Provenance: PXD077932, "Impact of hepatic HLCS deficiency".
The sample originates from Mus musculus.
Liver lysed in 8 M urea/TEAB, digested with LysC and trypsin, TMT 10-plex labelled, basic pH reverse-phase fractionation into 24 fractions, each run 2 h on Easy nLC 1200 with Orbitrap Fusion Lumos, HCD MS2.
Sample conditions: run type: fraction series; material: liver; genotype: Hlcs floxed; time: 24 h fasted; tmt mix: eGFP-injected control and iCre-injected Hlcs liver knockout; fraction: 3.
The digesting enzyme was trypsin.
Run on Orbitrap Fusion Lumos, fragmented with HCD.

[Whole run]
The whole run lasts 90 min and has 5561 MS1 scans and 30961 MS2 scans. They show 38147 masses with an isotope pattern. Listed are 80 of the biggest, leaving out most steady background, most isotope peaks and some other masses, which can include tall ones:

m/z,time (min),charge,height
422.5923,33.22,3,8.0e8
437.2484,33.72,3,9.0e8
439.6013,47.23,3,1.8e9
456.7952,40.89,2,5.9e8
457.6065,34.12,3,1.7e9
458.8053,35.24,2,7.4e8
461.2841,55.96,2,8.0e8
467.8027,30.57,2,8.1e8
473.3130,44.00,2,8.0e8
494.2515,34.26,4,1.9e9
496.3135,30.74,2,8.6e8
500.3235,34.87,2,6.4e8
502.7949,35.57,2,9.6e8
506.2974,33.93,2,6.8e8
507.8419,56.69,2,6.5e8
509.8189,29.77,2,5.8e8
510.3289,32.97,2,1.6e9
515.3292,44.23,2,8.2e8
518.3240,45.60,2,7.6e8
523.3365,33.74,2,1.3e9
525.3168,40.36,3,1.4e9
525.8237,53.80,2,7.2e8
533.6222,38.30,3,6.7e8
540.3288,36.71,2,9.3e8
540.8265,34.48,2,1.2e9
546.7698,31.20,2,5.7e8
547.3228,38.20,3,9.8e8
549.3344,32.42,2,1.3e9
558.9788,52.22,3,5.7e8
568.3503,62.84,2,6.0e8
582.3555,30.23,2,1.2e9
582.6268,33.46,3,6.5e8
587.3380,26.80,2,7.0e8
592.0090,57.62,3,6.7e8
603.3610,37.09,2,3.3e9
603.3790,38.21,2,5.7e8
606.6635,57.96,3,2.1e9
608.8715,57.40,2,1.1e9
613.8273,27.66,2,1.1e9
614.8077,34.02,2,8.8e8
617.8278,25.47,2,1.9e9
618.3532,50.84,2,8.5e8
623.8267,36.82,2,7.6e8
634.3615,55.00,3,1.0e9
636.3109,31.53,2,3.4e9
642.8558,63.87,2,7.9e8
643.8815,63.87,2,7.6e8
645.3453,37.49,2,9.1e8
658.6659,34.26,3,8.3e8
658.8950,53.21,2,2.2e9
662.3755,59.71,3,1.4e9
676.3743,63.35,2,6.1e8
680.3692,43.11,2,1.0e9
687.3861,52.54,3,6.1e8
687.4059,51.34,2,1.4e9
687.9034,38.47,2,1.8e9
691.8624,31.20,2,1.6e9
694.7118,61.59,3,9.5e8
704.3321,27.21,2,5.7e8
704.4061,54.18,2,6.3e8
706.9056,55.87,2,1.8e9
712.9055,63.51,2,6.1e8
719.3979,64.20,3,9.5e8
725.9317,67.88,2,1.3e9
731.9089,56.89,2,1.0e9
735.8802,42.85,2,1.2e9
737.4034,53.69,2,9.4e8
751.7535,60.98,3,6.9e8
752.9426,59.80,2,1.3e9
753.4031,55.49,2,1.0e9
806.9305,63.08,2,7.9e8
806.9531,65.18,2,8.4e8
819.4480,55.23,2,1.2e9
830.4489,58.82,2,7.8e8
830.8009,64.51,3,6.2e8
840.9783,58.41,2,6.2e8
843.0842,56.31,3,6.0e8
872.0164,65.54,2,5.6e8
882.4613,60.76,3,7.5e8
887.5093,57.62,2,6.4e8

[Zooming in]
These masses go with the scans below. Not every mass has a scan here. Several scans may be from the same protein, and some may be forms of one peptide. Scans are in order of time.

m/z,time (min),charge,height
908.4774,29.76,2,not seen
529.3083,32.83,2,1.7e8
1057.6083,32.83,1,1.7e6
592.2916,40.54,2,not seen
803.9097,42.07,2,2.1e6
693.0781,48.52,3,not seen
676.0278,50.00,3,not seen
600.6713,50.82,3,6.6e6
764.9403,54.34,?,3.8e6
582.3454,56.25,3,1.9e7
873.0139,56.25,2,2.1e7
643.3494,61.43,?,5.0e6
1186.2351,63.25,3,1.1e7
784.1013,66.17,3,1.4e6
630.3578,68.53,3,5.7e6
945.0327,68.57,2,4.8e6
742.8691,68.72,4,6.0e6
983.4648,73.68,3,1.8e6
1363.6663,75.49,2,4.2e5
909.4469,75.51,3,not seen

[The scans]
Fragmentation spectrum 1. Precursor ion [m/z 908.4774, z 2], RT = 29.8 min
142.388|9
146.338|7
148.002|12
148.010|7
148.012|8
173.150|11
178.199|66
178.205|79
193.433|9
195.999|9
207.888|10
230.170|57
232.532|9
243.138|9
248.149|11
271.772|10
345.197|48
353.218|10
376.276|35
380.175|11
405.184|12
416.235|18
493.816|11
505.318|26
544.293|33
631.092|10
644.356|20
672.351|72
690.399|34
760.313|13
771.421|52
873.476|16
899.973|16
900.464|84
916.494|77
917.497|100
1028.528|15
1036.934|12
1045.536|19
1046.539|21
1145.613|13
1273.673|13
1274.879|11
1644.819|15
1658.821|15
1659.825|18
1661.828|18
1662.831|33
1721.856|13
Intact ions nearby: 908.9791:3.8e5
Rank 1: [TMT6plex]-DAQQVEPEGQEK[TMT6plex] (high, 99%)
Interpreted peaks: 900.464 -> b6, 916.494 -> y6, 672.351 -> b4, 230.170 -> whole tag, 771.421 -> b5, 345.197 -> b1, 376.276 -> y1, 690.399 -> y4, 544.293 -> b3, 505.318 -> y2, 1046.539 -> y7 isotope, 644.356 -> a4, 1045.536 -> y7, 416.235 -> b2, 899.973 -> p-NH3++

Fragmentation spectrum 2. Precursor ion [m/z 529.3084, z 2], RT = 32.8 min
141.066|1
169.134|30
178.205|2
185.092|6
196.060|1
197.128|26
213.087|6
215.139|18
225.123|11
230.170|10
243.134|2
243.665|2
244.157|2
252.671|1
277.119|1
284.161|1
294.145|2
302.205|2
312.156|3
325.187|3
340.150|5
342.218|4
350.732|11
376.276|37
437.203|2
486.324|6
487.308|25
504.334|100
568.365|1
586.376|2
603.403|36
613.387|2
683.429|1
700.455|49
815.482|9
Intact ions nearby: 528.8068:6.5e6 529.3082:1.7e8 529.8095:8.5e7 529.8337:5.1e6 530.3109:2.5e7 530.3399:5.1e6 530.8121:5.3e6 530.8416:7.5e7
Rank 1: ELDPVQK[TMT6plex] (high, 99%)
Interpreted peaks: 504.334 -> y2, 700.455 -> y4, 376.276 -> y1, 603.403 -> y3, 169.134 -> internal PV-CO, 197.128 -> internal PV, 487.308 -> y2-NH3, 215.139 -> a2, 225.123 -> b2-H2O, 350.732 -> y4++, 230.170 -> whole tag, 815.482 -> y5, 486.324 -> y2-H2O, 213.087 -> internal DP, 185.092 -> internal DP-CO, 340.150 -> b3-H2O, 342.218 -> y4-NH3++, 312.156 -> internal DPV, 325.187 -> internal PVQ, 437.203 -> b4-H2O, 586.376 -> y3-NH3, 243.134 -> b2, 683.429 -> y4-NH3

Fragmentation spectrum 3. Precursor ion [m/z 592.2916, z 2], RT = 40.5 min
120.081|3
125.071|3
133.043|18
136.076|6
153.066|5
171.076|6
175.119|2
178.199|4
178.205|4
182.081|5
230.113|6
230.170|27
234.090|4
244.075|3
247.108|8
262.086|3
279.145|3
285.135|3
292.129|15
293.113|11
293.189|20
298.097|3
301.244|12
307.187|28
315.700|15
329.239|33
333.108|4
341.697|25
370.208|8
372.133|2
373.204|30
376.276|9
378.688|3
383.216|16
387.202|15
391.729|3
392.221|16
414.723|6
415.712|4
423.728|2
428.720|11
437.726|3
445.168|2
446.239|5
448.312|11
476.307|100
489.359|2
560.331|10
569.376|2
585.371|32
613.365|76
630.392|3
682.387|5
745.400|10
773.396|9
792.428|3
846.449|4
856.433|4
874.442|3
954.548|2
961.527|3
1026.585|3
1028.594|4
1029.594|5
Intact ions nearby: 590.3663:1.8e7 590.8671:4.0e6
Rank 1: [TMT6plex]-VFHC[Carbamidomethyl]TQY (high, 98%)
Interpreted peaks: 476.307 -> b2, 613.365 -> b3, 329.239 -> b1, 585.371 -> a3, 230.170 -> whole tag, 133.043 -> imm. C(cam), 292.129 -> y2-H2O, 387.202 -> b4++, 301.244 -> a1, 448.312 -> a2, 293.113 -> y2-NH3, 428.720 -> b5-H2O++, 745.400 -> a4, 773.396 -> b4, 136.076 -> imm. Y, 230.113 -> internal TQ, 182.081 -> y1, 234.090 -> internal C[Carbamidomethyl]T-CO, 856.433 -> b5-H2O, 846.449 -> a5, 262.086 -> internal C[Carbamidomethyl]T, 874.442 -> b5, 437.726 -> b5++, 120.081 -> imm. F, 244.075 -> internal C[Carbamidomethyl]T-H2O, 285.135 -> internal FH, 298.097 -> internal HC[Carbamidomethyl], 445.168 -> internal FHC[Carbamidomethyl]

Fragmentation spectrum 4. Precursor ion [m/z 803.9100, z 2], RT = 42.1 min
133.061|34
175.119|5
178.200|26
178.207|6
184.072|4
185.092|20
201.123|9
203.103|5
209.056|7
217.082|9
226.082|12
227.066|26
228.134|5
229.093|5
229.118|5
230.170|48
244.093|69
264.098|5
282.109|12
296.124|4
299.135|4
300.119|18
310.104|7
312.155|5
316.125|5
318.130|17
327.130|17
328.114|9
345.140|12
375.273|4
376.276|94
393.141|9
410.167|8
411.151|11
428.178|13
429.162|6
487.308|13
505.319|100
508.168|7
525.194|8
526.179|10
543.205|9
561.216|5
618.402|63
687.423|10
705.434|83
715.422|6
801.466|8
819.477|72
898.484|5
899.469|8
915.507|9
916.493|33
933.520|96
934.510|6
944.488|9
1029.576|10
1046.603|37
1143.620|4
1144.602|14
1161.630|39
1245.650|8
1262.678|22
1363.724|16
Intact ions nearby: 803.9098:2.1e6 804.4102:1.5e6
Rank 1: DQTTDLNNSLEK[TMT6plex] (high, 99%)
Interpreted peaks: 505.319 -> y2, 933.520 -> y6, 376.276 -> y1, 705.434 -> y4, 819.477 -> y5, 244.093 -> b2, 618.402 -> y3, 230.170 -> whole tag, 1161.630 -> y8, 1046.603 -> y7, 916.493 -> y6-NH3, 227.066 -> b2-NH3, 1262.678 -> y9, 185.092 -> internal TT-H2O, 300.119 -> internal TTD-H2O, 327.130 -> b3-H2O, 318.130 -> internal TTD, 1363.724 -> y10, 1144.602 -> y8-NH3, 487.308 -> y2-H2O, 428.178 -> b4-H2O, 226.082 -> b2-H2O, 345.140 -> b3, 1029.576 -> y7-NH3, 687.423 -> y4-H2O, 915.507 -> y6-H2O, 201.123 -> internal SL, 543.205 -> b5-H2O, 328.114 -> b3-NH3, 217.082 -> internal TD, 801.466 -> y5-H2O, 1245.650 -> y9-NH3, 429.162 -> b4-NH3, 229.093 -> internal NN, 561.216 -> b5, 229.118 -> internal DL, 316.125 -> internal NNS, 203.103 -> internal TT, 228.134 -> internal LN, 1143.620 -> y8-H2O

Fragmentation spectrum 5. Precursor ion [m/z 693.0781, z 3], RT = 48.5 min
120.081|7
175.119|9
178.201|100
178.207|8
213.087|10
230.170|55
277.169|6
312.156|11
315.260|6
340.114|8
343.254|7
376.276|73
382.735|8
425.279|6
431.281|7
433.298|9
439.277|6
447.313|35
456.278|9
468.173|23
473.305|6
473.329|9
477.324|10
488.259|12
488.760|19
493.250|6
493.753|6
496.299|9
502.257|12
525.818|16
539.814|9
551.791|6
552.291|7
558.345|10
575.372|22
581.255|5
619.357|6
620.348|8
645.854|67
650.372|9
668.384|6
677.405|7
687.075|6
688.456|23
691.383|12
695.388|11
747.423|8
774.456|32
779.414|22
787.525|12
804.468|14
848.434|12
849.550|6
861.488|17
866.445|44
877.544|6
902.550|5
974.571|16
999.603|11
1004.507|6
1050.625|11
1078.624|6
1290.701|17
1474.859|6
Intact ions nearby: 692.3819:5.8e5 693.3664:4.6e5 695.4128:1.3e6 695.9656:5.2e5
Rank 1: [TMT6plex]-SRPPPINSPDVLQAK[TMT6plex] (high, 99%)
Interpreted peaks: 376.276 -> y1, 645.854 -> b10++, 230.170 -> whole tag, 447.313 -> y2, 688.456 -> y4, 575.372 -> y3, 1290.701 -> b10, 974.571 -> b7-NH3, 787.525 -> y5, 695.388 -> b11++, 999.603 -> y7, 312.156 -> internal PDV, 1050.625 -> a8, 558.345 -> y3-NH3, 213.087 -> internal PD, 456.278 -> b2-NH3, 496.299 -> b7++, 539.814 -> b8++, 382.735 -> b5++, 1078.624 -> b8, 473.305 -> b2, 849.550 -> a6, 877.544 -> b6, 439.277 -> b6++, 687.075 -> p-H2O+++, 277.169 -> b3-NH3++, 902.550 -> y6

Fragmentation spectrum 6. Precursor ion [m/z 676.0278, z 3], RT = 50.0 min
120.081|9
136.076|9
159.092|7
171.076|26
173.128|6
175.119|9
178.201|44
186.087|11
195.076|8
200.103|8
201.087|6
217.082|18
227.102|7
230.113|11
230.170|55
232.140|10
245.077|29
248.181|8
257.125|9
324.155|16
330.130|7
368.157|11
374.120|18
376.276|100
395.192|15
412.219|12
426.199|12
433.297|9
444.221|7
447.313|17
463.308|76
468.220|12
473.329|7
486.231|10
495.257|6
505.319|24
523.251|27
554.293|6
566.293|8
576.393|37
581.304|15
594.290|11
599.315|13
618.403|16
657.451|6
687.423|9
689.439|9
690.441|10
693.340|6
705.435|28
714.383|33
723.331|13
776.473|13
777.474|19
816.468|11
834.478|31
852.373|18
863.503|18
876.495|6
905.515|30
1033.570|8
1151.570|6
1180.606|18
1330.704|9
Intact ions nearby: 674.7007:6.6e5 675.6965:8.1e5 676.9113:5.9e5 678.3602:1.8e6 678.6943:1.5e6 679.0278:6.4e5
Rank 1: TQGGAALPPEAQAEELSK[TMT6plex] (high, 99%)
Interpreted peaks: 376.276 -> y1, 463.308 -> y2, 230.170 -> whole tag, 576.393 -> y3, 714.383 -> y11++, 834.478 -> y5, 905.515 -> y6, 705.435 -> y4, 523.251 -> internal PPEAQ, 324.155 -> internal PPE, 581.304 -> b7-H2O, 395.192 -> internal PPEA, 599.315 -> b7, 426.199 -> internal PEAQ, 468.220 -> b6-H2O, 186.087 -> internal GGA, 594.290 -> internal PPEAQA, 230.113 -> b2, 816.468 -> y5-H2O, 486.231 -> b6, 1330.704 -> y10, 257.125 -> internal GGAA, 687.423 -> y4-H2O, 1033.570 -> y7, 200.103 -> internal GAA, 330.130 -> internal AEE

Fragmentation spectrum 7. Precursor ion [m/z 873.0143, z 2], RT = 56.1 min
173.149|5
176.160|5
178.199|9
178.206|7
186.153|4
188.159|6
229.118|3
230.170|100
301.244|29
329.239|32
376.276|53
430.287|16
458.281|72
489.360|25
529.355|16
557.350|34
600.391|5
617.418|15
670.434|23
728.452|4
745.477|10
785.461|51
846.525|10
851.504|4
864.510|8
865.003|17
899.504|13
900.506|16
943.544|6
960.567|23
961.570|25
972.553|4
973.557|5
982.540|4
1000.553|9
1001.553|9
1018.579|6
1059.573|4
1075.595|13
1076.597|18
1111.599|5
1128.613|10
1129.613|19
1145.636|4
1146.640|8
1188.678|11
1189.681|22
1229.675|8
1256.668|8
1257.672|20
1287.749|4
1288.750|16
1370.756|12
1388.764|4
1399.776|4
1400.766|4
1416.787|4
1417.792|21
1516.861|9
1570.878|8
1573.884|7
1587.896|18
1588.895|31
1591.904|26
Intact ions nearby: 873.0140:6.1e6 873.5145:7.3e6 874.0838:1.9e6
Rank 1: [TMT6plex]-VEVLDNTQQLK[TMT6plex] (high, 99%)
Interpreted peaks: 230.170 -> whole tag, 458.281 -> b2, 376.276 -> y1, 785.461 -> b5, 557.350 -> b3, 329.239 -> b1, 301.244 -> a1, 961.570 -> y6 isotope, 489.360 -> y2, 670.434 -> b4, 960.567 -> y6, 430.287 -> a2, 529.355 -> a3, 617.418 -> y3, 1075.595 -> y7, 899.504 -> b6, 1188.678 -> y8, 745.477 -> y4, 846.525 -> y5, 1128.613 -> b8, 1001.553 -> b7 isotope, 1000.553 -> b7, 1256.668 -> b9, 943.544 -> y6-NH3, 600.391 -> y3-NH3, 728.452 -> y4-NH3, 1287.749 -> y9, 982.540 -> b7-H2O, 1416.787 -> y10, 972.553 -> a7, 229.118 -> internal EV

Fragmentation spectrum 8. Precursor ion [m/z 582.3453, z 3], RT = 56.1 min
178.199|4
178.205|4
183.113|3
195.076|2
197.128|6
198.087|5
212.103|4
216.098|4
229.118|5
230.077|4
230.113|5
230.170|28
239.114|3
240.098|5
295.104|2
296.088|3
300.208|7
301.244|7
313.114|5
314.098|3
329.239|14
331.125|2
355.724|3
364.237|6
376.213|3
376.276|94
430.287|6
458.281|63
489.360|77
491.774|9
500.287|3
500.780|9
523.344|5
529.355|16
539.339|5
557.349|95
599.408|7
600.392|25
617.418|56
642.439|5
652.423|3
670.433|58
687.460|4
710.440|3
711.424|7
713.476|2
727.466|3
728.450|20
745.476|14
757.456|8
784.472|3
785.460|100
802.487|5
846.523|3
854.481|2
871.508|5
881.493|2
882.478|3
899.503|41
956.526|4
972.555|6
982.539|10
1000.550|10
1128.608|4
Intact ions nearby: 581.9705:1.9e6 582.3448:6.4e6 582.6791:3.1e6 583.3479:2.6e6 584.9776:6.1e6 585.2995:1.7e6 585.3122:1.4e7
The same neutral mass as scan 7, at another charge and at about the same time. Recurring here: scan 7's b6, b7, b8, y1, y2, y3, y4 and y5.
Rank 1: [TMT6plex]-VEVLDNTQQLK[TMT6plex] (high, 99%)
Interpreted peaks: 785.460 -> b5, 557.349 -> b3, 376.276 -> y1, 489.360 -> y2, 458.281 -> b2, 670.433 -> b4, 617.418 -> y3, 899.503 -> b6, 230.170 -> whole tag, 600.392 -> y3-NH3, 728.450 -> y4-NH3, 529.355 -> a3, 329.239 -> b1, 745.476 -> y4, 1000.550 -> b7, 982.539 -> b7-H2O, 301.244 -> a1, 599.408 -> y3-H2O, 972.555 -> a7, 430.287 -> a2, 313.114 -> internal DNT-H2O, 871.508 -> a6, 229.118 -> internal EV, 230.113 -> internal TQ, 642.439 -> a4, 539.339 -> b3-H2O, 198.087 -> internal NT-H2O, 1128.608 -> b8, 216.098 -> internal NT, 212.103 -> internal TQ-H2O, 230.077 -> internal DN, 652.423 -> b4-H2O, 846.523 -> y5, 882.478 -> b6-NH3, 727.466 -> y4-H2O, 331.125 -> internal DNT, 881.493 -> b6-H2O

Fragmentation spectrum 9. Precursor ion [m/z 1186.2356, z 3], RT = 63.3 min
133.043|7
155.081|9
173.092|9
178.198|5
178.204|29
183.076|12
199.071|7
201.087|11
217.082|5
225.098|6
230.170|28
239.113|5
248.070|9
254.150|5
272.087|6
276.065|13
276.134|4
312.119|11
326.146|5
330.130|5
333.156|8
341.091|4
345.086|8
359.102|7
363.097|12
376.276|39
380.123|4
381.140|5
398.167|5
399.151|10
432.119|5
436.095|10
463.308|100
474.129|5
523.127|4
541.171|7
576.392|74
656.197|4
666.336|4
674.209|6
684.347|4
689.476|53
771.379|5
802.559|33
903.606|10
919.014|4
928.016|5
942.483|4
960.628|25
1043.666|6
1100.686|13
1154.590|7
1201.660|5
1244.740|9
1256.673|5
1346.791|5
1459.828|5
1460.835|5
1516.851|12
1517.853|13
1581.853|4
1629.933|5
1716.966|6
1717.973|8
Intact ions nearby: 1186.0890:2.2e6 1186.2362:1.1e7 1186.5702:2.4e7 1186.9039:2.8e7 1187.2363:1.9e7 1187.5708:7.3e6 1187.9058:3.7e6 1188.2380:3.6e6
Rank 1: EAESC[Carbamidomethyl]DC[Carbamidomethyl]LQGFQLTHSLGGGTGSGM[Oxidation]GTLLISK[TMT6plex] (fairly high, 90%)
Interpreted peaks: 463.308 -> y2, 576.392 -> y3, 689.476 -> y4, 376.276 -> y1, 802.559 -> y5, 230.170 -> whole tag, 960.628 -> y7, 1100.686 -> y9-CH4SO, 1517.853 -> y15-CH4SO isotope, 276.065 -> internal C[Carbamidomethyl]D, 363.097 -> internal SC[Carbamidomethyl]D, 1516.851 -> y15-CH4SO, 183.076 -> b2-H2O, 312.119 -> b3-H2O, 201.087 -> b2, 903.606 -> y6, 399.151 -> b4-H2O, 436.095 -> internal C[Carbamidomethyl]DC[Carbamidomethyl], 1244.740 -> y11-CH4SO, 248.070 -> internal SC[Carbamidomethyl], 173.092 -> a2, 333.156 -> internal QGF, 345.086 -> internal SC[Carbamidomethyl]D-H2O, 1717.973 -> y17-CH4SO isotope, 133.043 -> imm. C(cam), 199.071 -> internal ES-H2O, 674.209 -> b6-H2O, 225.098 -> internal HS, 1716.966 -> y17-CH4SO, 1043.666 -> y8-CH4SO, 330.130 -> b3, 1629.933 -> y16-CH4SO, 217.082 -> internal ES, 1460.835 -> y14-CH4SO isotope, 326.146 -> internal THS, 239.113 -> internal TH, 1459.828 -> y14-CH4SO, 276.134 -> internal FQ, 523.127 -> internal SC[Carbamidomethyl]DC[Carbamidomethyl]

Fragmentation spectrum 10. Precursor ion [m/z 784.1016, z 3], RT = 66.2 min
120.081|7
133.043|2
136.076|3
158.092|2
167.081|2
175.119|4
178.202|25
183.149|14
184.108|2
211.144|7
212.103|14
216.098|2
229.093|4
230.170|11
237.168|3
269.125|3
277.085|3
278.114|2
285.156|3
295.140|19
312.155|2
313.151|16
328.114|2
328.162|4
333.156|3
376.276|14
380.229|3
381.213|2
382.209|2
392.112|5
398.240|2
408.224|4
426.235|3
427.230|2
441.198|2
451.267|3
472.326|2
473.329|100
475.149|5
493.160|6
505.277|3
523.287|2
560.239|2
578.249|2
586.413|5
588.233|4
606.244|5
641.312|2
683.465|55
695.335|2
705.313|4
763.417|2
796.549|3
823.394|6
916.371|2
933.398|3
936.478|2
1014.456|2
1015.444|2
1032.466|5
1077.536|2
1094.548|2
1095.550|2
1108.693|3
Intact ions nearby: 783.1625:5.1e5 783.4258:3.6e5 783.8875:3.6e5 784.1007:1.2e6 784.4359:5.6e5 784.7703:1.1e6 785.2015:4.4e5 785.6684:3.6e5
Rank 1: M[Oxidation]EDTLVNNVPLPNTLPLPK[TMT6plex] (high, 99%)
Interpreted peaks: 473.329 -> y2, 683.465 -> y4, 295.140 -> internal PNT-H2O, 313.151 -> internal PNT, 183.149 -> internal PL-CO, 376.276 -> y1, 212.103 -> internal PN, 230.170 -> whole tag, 211.144 -> internal PL, 493.160 -> b4, 586.413 -> y3, 1032.466 -> b9, 606.244 -> b5, 475.149 -> b4-H2O, 392.112 -> b3, 588.233 -> b5-H2O, 705.313 -> b6, 229.093 -> internal NN, 328.162 -> internal VNN, 277.085 -> b2, 237.168 -> y2++, 426.235 -> internal LPNT, 933.398 -> b8, 796.549 -> y5, 1108.693 -> y8, 216.098 -> internal NT, 1015.444 -> b9-NH3, 916.371 -> b8-NH3, 523.287 -> internal PLPNT, 427.230 -> internal VNNV, 1014.456 -> b9-H2O, 578.249 -> a5, 328.114 -> b3-CH4SO, 184.108 -> internal PN-CO, 641.312 -> b6-CH4SO

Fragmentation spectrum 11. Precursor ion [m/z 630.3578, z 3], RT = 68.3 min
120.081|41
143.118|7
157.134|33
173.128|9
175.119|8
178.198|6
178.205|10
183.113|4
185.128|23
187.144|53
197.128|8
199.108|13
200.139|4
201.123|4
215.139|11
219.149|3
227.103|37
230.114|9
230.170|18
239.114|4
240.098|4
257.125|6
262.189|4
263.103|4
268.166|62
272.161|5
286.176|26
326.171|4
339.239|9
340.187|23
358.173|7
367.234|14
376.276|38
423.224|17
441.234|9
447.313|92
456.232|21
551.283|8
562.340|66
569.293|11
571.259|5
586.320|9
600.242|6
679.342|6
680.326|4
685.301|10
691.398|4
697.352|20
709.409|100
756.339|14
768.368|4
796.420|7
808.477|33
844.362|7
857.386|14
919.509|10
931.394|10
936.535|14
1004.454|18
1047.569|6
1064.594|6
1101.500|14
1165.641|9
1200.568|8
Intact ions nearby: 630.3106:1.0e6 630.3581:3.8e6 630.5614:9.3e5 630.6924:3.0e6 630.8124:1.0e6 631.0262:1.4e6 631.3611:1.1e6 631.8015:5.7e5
Rank 1: ALTVPELTQQVFDAK[TMT6plex] (high, 99%)
Interpreted peaks: 709.409 -> y4, 447.313 -> y2, 562.340 -> y3, 268.166 -> b3-H2O, 187.144 -> internal LT-CO, 120.081 -> imm. F, 376.276 -> y1, 227.103 -> internal PE, 808.477 -> y5, 157.134 -> a2, 286.176 -> b3, 185.128 -> b2, 340.187 -> internal PEL, 697.352 -> internal PELTQQ, 230.170 -> whole tag, 367.234 -> b4-H2O, 936.535 -> y6, 199.108 -> internal PE-CO, 215.139 -> internal LT, 569.293 -> internal PELTQ, 919.509 -> y6-NH3, 441.234 -> internal PELT, 1165.641 -> y8, 230.114 -> internal TQ, 173.128 -> internal TV-CO, 197.128 -> internal VP, 358.173 -> internal TQQ, 257.125 -> internal QQ, 1064.594 -> y7, 1047.569 -> y7-NH3, 263.103 -> internal FD, 183.113 -> internal TV-H2O, 326.171 -> internal VPE, 201.123 -> internal TV, 691.398 -> y4-H2O

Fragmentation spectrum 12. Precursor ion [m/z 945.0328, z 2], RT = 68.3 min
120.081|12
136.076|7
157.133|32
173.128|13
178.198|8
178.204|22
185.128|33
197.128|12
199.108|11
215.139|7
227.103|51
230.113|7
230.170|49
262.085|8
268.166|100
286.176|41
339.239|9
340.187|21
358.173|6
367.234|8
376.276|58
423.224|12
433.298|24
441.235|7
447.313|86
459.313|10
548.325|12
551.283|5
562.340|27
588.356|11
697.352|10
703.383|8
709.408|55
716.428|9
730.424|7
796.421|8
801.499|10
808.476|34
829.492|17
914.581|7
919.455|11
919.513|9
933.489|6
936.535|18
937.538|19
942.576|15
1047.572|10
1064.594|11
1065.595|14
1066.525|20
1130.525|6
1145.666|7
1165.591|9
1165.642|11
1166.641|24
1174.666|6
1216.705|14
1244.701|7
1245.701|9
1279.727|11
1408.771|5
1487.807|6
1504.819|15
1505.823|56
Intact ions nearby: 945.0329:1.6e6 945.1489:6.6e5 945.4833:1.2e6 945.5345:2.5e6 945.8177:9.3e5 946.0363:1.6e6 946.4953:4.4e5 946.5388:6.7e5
Same neutral mass as scan 11, in a different charge state and at about the same time. Recurring here: scan 11's y1, y2, y3, y4, y5, y6, y7 and y8.
Rank 1: ALTVPELTQQVFDAK[TMT6plex] (high, 99%)
Interpreted peaks: 268.166 -> b3-H2O, 447.313 -> y2, 376.276 -> y1, 709.408 -> y4, 227.103 -> internal PE, 230.170 -> whole tag, 286.176 -> b3, 808.476 -> y5, 185.128 -> b2, 157.133 -> a2, 562.340 -> y3, 340.187 -> internal PEL, 937.538 -> y6 isotope, 936.535 -> y6, 1504.819 -> y11, 1065.595 -> y7 isotope, 120.081 -> imm. F, 197.128 -> internal VP, 199.108 -> internal PE-CO, 1064.594 -> y7, 1165.642 -> y8, 697.352 -> internal PELTQQ, 1047.572 -> y7-NH3, 919.513 -> y6-NH3, 367.234 -> b4-H2O, 230.113 -> internal TQ, 441.235 -> internal PELT, 215.139 -> internal LT, 1487.807 -> y11-NH3, 358.173 -> internal TQQ

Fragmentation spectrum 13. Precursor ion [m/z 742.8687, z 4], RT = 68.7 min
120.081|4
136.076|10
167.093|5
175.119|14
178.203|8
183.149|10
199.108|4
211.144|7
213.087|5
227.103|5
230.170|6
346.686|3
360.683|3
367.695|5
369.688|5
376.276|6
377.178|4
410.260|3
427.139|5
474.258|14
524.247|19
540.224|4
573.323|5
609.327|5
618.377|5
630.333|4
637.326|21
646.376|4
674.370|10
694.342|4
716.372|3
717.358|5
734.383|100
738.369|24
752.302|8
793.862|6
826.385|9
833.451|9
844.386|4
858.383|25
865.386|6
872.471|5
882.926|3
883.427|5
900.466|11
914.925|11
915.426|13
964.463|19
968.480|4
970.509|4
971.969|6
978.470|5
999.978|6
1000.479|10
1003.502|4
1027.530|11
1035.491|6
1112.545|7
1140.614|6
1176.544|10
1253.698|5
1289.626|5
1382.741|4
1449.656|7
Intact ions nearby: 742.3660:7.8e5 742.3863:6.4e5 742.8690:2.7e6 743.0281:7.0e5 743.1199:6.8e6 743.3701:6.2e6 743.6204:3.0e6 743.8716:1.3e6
Rank 1: [TMT6plex]-PM[Oxidation]YTPEPDIC[Carbamidomethyl]HELLGHVPLFSDR (fairly high, 95%)
Interpreted peaks: 734.383 -> y6, 858.383 -> b12++, 738.369 -> b4, 637.326 -> b3, 964.463 -> b6, 524.247 -> y4, 474.258 -> b2, 175.119 -> y1, 915.426 -> b13++ isotope, 900.466 -> b6-CH4SO, 914.925 -> b13++, 1027.530 -> y9, 1000.479 -> b15++ isotope, 136.076 -> imm. Y, 674.370 -> b4-CH4SO, 1176.544 -> b8, 183.149 -> internal PL-CO, 833.451 -> y7, 752.302 -> internal PDIC[Carbamidomethyl]HE, 1449.656 -> b10, 211.144 -> internal PL, 1112.545 -> b8-CH4SO, 999.978 -> b15++, 1140.614 -> y10, 230.170 -> whole tag, 793.862 -> b11++, 213.087 -> internal PD, 1253.698 -> y11, 717.358 -> y6-NH3, 1289.626 -> b9, 367.695 -> y6++, 427.139 -> internal C[Carbamidomethyl]HE, 609.327 -> a3, 227.103 -> internal PE, 573.323 -> b3-CH4SO, 377.178 -> y3, 199.108 -> internal TP, 1382.741 -> y12, 540.224 -> internal IC[Carbamidomethyl]HE, 120.081 -> imm. F, 970.509 -> y8, 410.260 -> b2-CH4SO, 716.372 -> y6-H2O

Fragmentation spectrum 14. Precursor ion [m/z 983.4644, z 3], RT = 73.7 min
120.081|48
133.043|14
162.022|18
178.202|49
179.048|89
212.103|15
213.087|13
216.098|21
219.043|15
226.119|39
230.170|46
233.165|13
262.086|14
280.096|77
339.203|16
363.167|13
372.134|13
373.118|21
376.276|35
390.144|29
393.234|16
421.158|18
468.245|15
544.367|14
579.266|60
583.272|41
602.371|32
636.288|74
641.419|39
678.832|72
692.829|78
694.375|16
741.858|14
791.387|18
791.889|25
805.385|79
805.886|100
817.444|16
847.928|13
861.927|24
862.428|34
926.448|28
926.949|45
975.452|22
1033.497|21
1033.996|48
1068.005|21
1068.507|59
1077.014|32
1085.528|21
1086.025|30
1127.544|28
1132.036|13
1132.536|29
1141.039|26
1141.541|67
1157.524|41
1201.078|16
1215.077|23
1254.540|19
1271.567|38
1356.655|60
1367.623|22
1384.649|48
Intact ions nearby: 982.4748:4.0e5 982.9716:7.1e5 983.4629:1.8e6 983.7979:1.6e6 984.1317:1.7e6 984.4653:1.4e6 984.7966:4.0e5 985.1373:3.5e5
Rank 1: [TMT6plex]-YC[Carbamidomethyl]GFREDNIPQLEDVSQFLQTC[Carbamidomethyl] (high, 99%)
Interpreted peaks: 805.886 -> b11++ isotope, 179.048 -> y1, 805.385 -> b11++, 692.829 -> b9++, 280.096 -> y2, 636.288 -> b8++, 1141.541 -> b17++ isotope, 579.266 -> b7++, 1356.655 -> a9, 1068.507 -> b16-NH3++, 120.081 -> imm. F, 1384.649 -> b9, 1033.996 -> b15++ isotope, 230.170 -> whole tag, 926.949 -> b13++ isotope, 583.272 -> internal PQLED, 1157.524 -> b7, 226.119 -> internal PQ, 1271.567 -> b8, 862.428 -> b12++ isotope, 1077.014 -> b16++, 1132.536 -> b17-NH3++, 390.144 -> y3-H2O, 926.448 -> b13++, 1141.039 -> b17++, 861.927 -> b12++, 1367.623 -> b9-NH3, 975.452 -> b14-NH3++, 1033.497 -> b15++, 1068.005 -> b16-H2O++, 216.098 -> internal SQ, 1254.540 -> b8-NH3, 339.203 -> internal IPQ, 393.234 -> b1, 468.245 -> internal PQLE, 133.043 -> imm. C(cam), 262.086 -> y2-H2O, 1132.036 -> b17-H2O++, 363.167 -> internal SQF

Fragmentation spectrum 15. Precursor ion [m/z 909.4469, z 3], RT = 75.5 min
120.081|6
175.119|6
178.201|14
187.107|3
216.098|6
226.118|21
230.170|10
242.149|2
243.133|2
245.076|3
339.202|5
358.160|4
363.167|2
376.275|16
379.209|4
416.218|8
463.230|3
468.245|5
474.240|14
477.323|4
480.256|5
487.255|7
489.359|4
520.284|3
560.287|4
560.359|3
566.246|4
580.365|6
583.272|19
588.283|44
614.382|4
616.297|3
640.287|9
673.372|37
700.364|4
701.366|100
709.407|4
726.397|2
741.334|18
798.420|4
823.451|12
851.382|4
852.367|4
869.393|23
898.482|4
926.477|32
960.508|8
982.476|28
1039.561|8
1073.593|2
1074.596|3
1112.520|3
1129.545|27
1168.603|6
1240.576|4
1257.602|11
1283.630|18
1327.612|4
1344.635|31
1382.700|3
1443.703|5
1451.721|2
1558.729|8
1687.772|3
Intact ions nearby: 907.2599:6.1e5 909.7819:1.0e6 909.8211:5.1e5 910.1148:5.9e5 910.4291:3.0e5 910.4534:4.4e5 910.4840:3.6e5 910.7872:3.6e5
Rank 1: [TMT6plex]-EDNIPQLEDVSQFLQTC[Carbamidomethyl]TGFR (high, 99%)
Interpreted peaks: 701.366 -> b4, 588.283 -> b3, 673.372 -> a4, 926.477 -> b6, 1344.635 -> y11, 982.476 -> y8, 1129.545 -> y9, 869.393 -> y7, 226.118 -> internal PQ, 583.272 -> internal PQLED, 741.334 -> y6, 1283.630 -> b9, 474.240 -> b2, 1257.602 -> y10, 230.170 -> whole tag, 640.287 -> y5, 1039.561 -> b7, 1558.729 -> y13, 216.098 -> internal SQ, 120.081 -> imm. F, 175.119 -> y1, 1168.603 -> b8, 339.202 -> internal IPQ, 1443.703 -> y12, 480.256 -> y4, 468.245 -> internal PQLE, 560.287 -> a3, 1240.576 -> y10-NH3, 358.160 -> internal LED, 379.209 -> y3, 852.367 -> y7-NH3, 1327.612 -> y11-NH3, 798.420 -> b5, 851.382 -> y7-H2O, 898.482 -> a6, 1687.772 -> y14, 1112.520 -> y9-NH3, 1382.700 -> b10, 187.107 -> internal VS, 245.076 -> internal ED, 463.230 -> y4-NH3, 242.149 -> internal QL, 243.133 -> internal LE, 363.167 -> internal SQF, 1451.721 -> b11-H2O

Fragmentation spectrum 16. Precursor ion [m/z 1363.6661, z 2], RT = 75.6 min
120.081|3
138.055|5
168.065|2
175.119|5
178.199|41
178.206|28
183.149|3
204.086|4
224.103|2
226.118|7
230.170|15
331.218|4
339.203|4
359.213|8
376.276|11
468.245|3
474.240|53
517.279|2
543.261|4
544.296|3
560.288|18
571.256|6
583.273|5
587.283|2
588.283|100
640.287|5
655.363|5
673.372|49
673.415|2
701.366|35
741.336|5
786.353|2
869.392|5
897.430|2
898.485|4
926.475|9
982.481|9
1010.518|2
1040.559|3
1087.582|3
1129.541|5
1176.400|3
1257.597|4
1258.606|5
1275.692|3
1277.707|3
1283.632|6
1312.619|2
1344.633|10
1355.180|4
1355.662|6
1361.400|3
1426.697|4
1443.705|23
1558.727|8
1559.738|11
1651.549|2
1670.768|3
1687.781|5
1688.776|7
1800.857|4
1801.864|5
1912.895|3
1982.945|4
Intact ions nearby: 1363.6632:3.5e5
Same neutral mass as scan 15, in a different charge state and at about the same time. Shared peaks include scan 15's y7, y8, y9, y10, y11, y12, y13 and y14.
Rank 1: [TMT6plex]-EDNIPQLEDVSQFLQTC[Carbamidomethyl]TGFR (high, 99%)
Interpreted peaks: 588.283 -> b3, 474.240 -> b2, 673.372 -> a4, 701.366 -> b4, 1443.705 -> y12, 560.288 -> a3, 230.170 -> whole tag, 1559.738 -> y13 isotope, 1344.633 -> y11, 926.475 -> b6, 982.481 -> y8, 359.213 -> b1, 1558.727 -> y13, 226.118 -> internal PQ, 1688.776 -> y14 isotope, 571.256 -> b3-NH3, 1283.632 -> b9, 741.336 -> y6, 1801.864 -> y15 isotope, 1258.606 -> y10 isotope, 1687.781 -> y14, 1129.541 -> y9, 175.119 -> y1, 583.273 -> internal PQLED, 640.287 -> y5, 869.392 -> y7, 331.218 -> a1, 1800.857 -> y15, 898.485 -> a6, 339.203 -> internal IPQ, 1257.597 -> y10, 120.081 -> imm. F, 468.245 -> internal PQLE, 517.279 -> internal QFLQ

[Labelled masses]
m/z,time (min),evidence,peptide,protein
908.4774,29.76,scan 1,[TMT6plex]-DAQQVEPEGQEK[TMT6plex],Prrc2c
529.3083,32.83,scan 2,ELDPVQK[TMT6plex],Atp5pf
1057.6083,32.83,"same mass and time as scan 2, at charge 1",ELDPVQK[TMT6plex],Atp5pf
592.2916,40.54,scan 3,[TMT6plex]-VFHC[Carbamidomethyl]TQY,Pah (or a close relative)
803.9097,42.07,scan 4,DQTTDLNNSLEK[TMT6plex],Golgb1
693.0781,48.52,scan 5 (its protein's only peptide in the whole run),[TMT6plex]-SRPPPINSPDVLQAK[TMT6plex],Parp3 (rests on one peptide)
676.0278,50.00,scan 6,TQGGAALPPEAQAEELSK[TMT6plex],Golgb1
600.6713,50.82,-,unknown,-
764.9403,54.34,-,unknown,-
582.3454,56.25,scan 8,[TMT6plex]-VEVLDNTQQLK[TMT6plex],Pah
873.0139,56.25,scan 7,[TMT6plex]-VEVLDNTQQLK[TMT6plex],Pah
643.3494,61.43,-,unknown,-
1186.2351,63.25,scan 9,EAESC[Carbamidomethyl]DC[Carbamidomethyl]LQGFQLTHSLGGGTGSGM[Oxidation]GTLLISK[TMT6plex],Tubb5 (or a close relative)
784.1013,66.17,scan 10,M[Oxidation]EDTLVNNVPLPNTLPLPK[TMT6plex],Prrc2c
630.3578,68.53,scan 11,ALTVPELTQQVFDAK[TMT6plex],Tubb5
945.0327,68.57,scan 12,ALTVPELTQQVFDAK[TMT6plex],Tubb5
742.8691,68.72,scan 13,[TMT6plex]-PM[Oxidation]YTPEPDIC[Carbamidomethyl]HELLGHVPLFSDR,Pah
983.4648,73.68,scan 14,[TMT6plex]-YC[Carbamidomethyl]GFREDNIPQLEDVSQFLQTC[Carbamidomethyl],Pah
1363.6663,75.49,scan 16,[TMT6plex]-EDNIPQLEDVSQFLQTC[Carbamidomethyl]TGFR,Pah
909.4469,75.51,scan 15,[TMT6plex]-EDNIPQLEDVSQFLQTC[Carbamidomethyl]TGFR,Pah

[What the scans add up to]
- Scans 1 and 10: 2 peptides of Protein PRRC2C (Prrc2c, Q3TLH4). These scans cover residues 2082-2093 and 2160-2178 of its 2846 residues.
- Scans 3, 7, 8, 13, 14, 15 and 16: 5 peptides of Phenylalanine-4-hydroxylase (Pah, P16331). These scans cover residues 216-241, 262-268, 275-297 and 421-431 of its 453 residues. 1 of the peptides could also come from a close relative.
- Scans 4 and 6: 2 peptides of Golgb1 protein (Golgb1, B2RWW2). These scans cover residues 119-136 and 2307-2318 of its 3238 residues.
- Scans 9, 11 and 12: 2 peptides of Tubulin beta-5 chain (Tubb5, P99024). These scans cover residues 123-154 and 283-297 of its 444 residues. 1 of the peptides could also come from a close relative.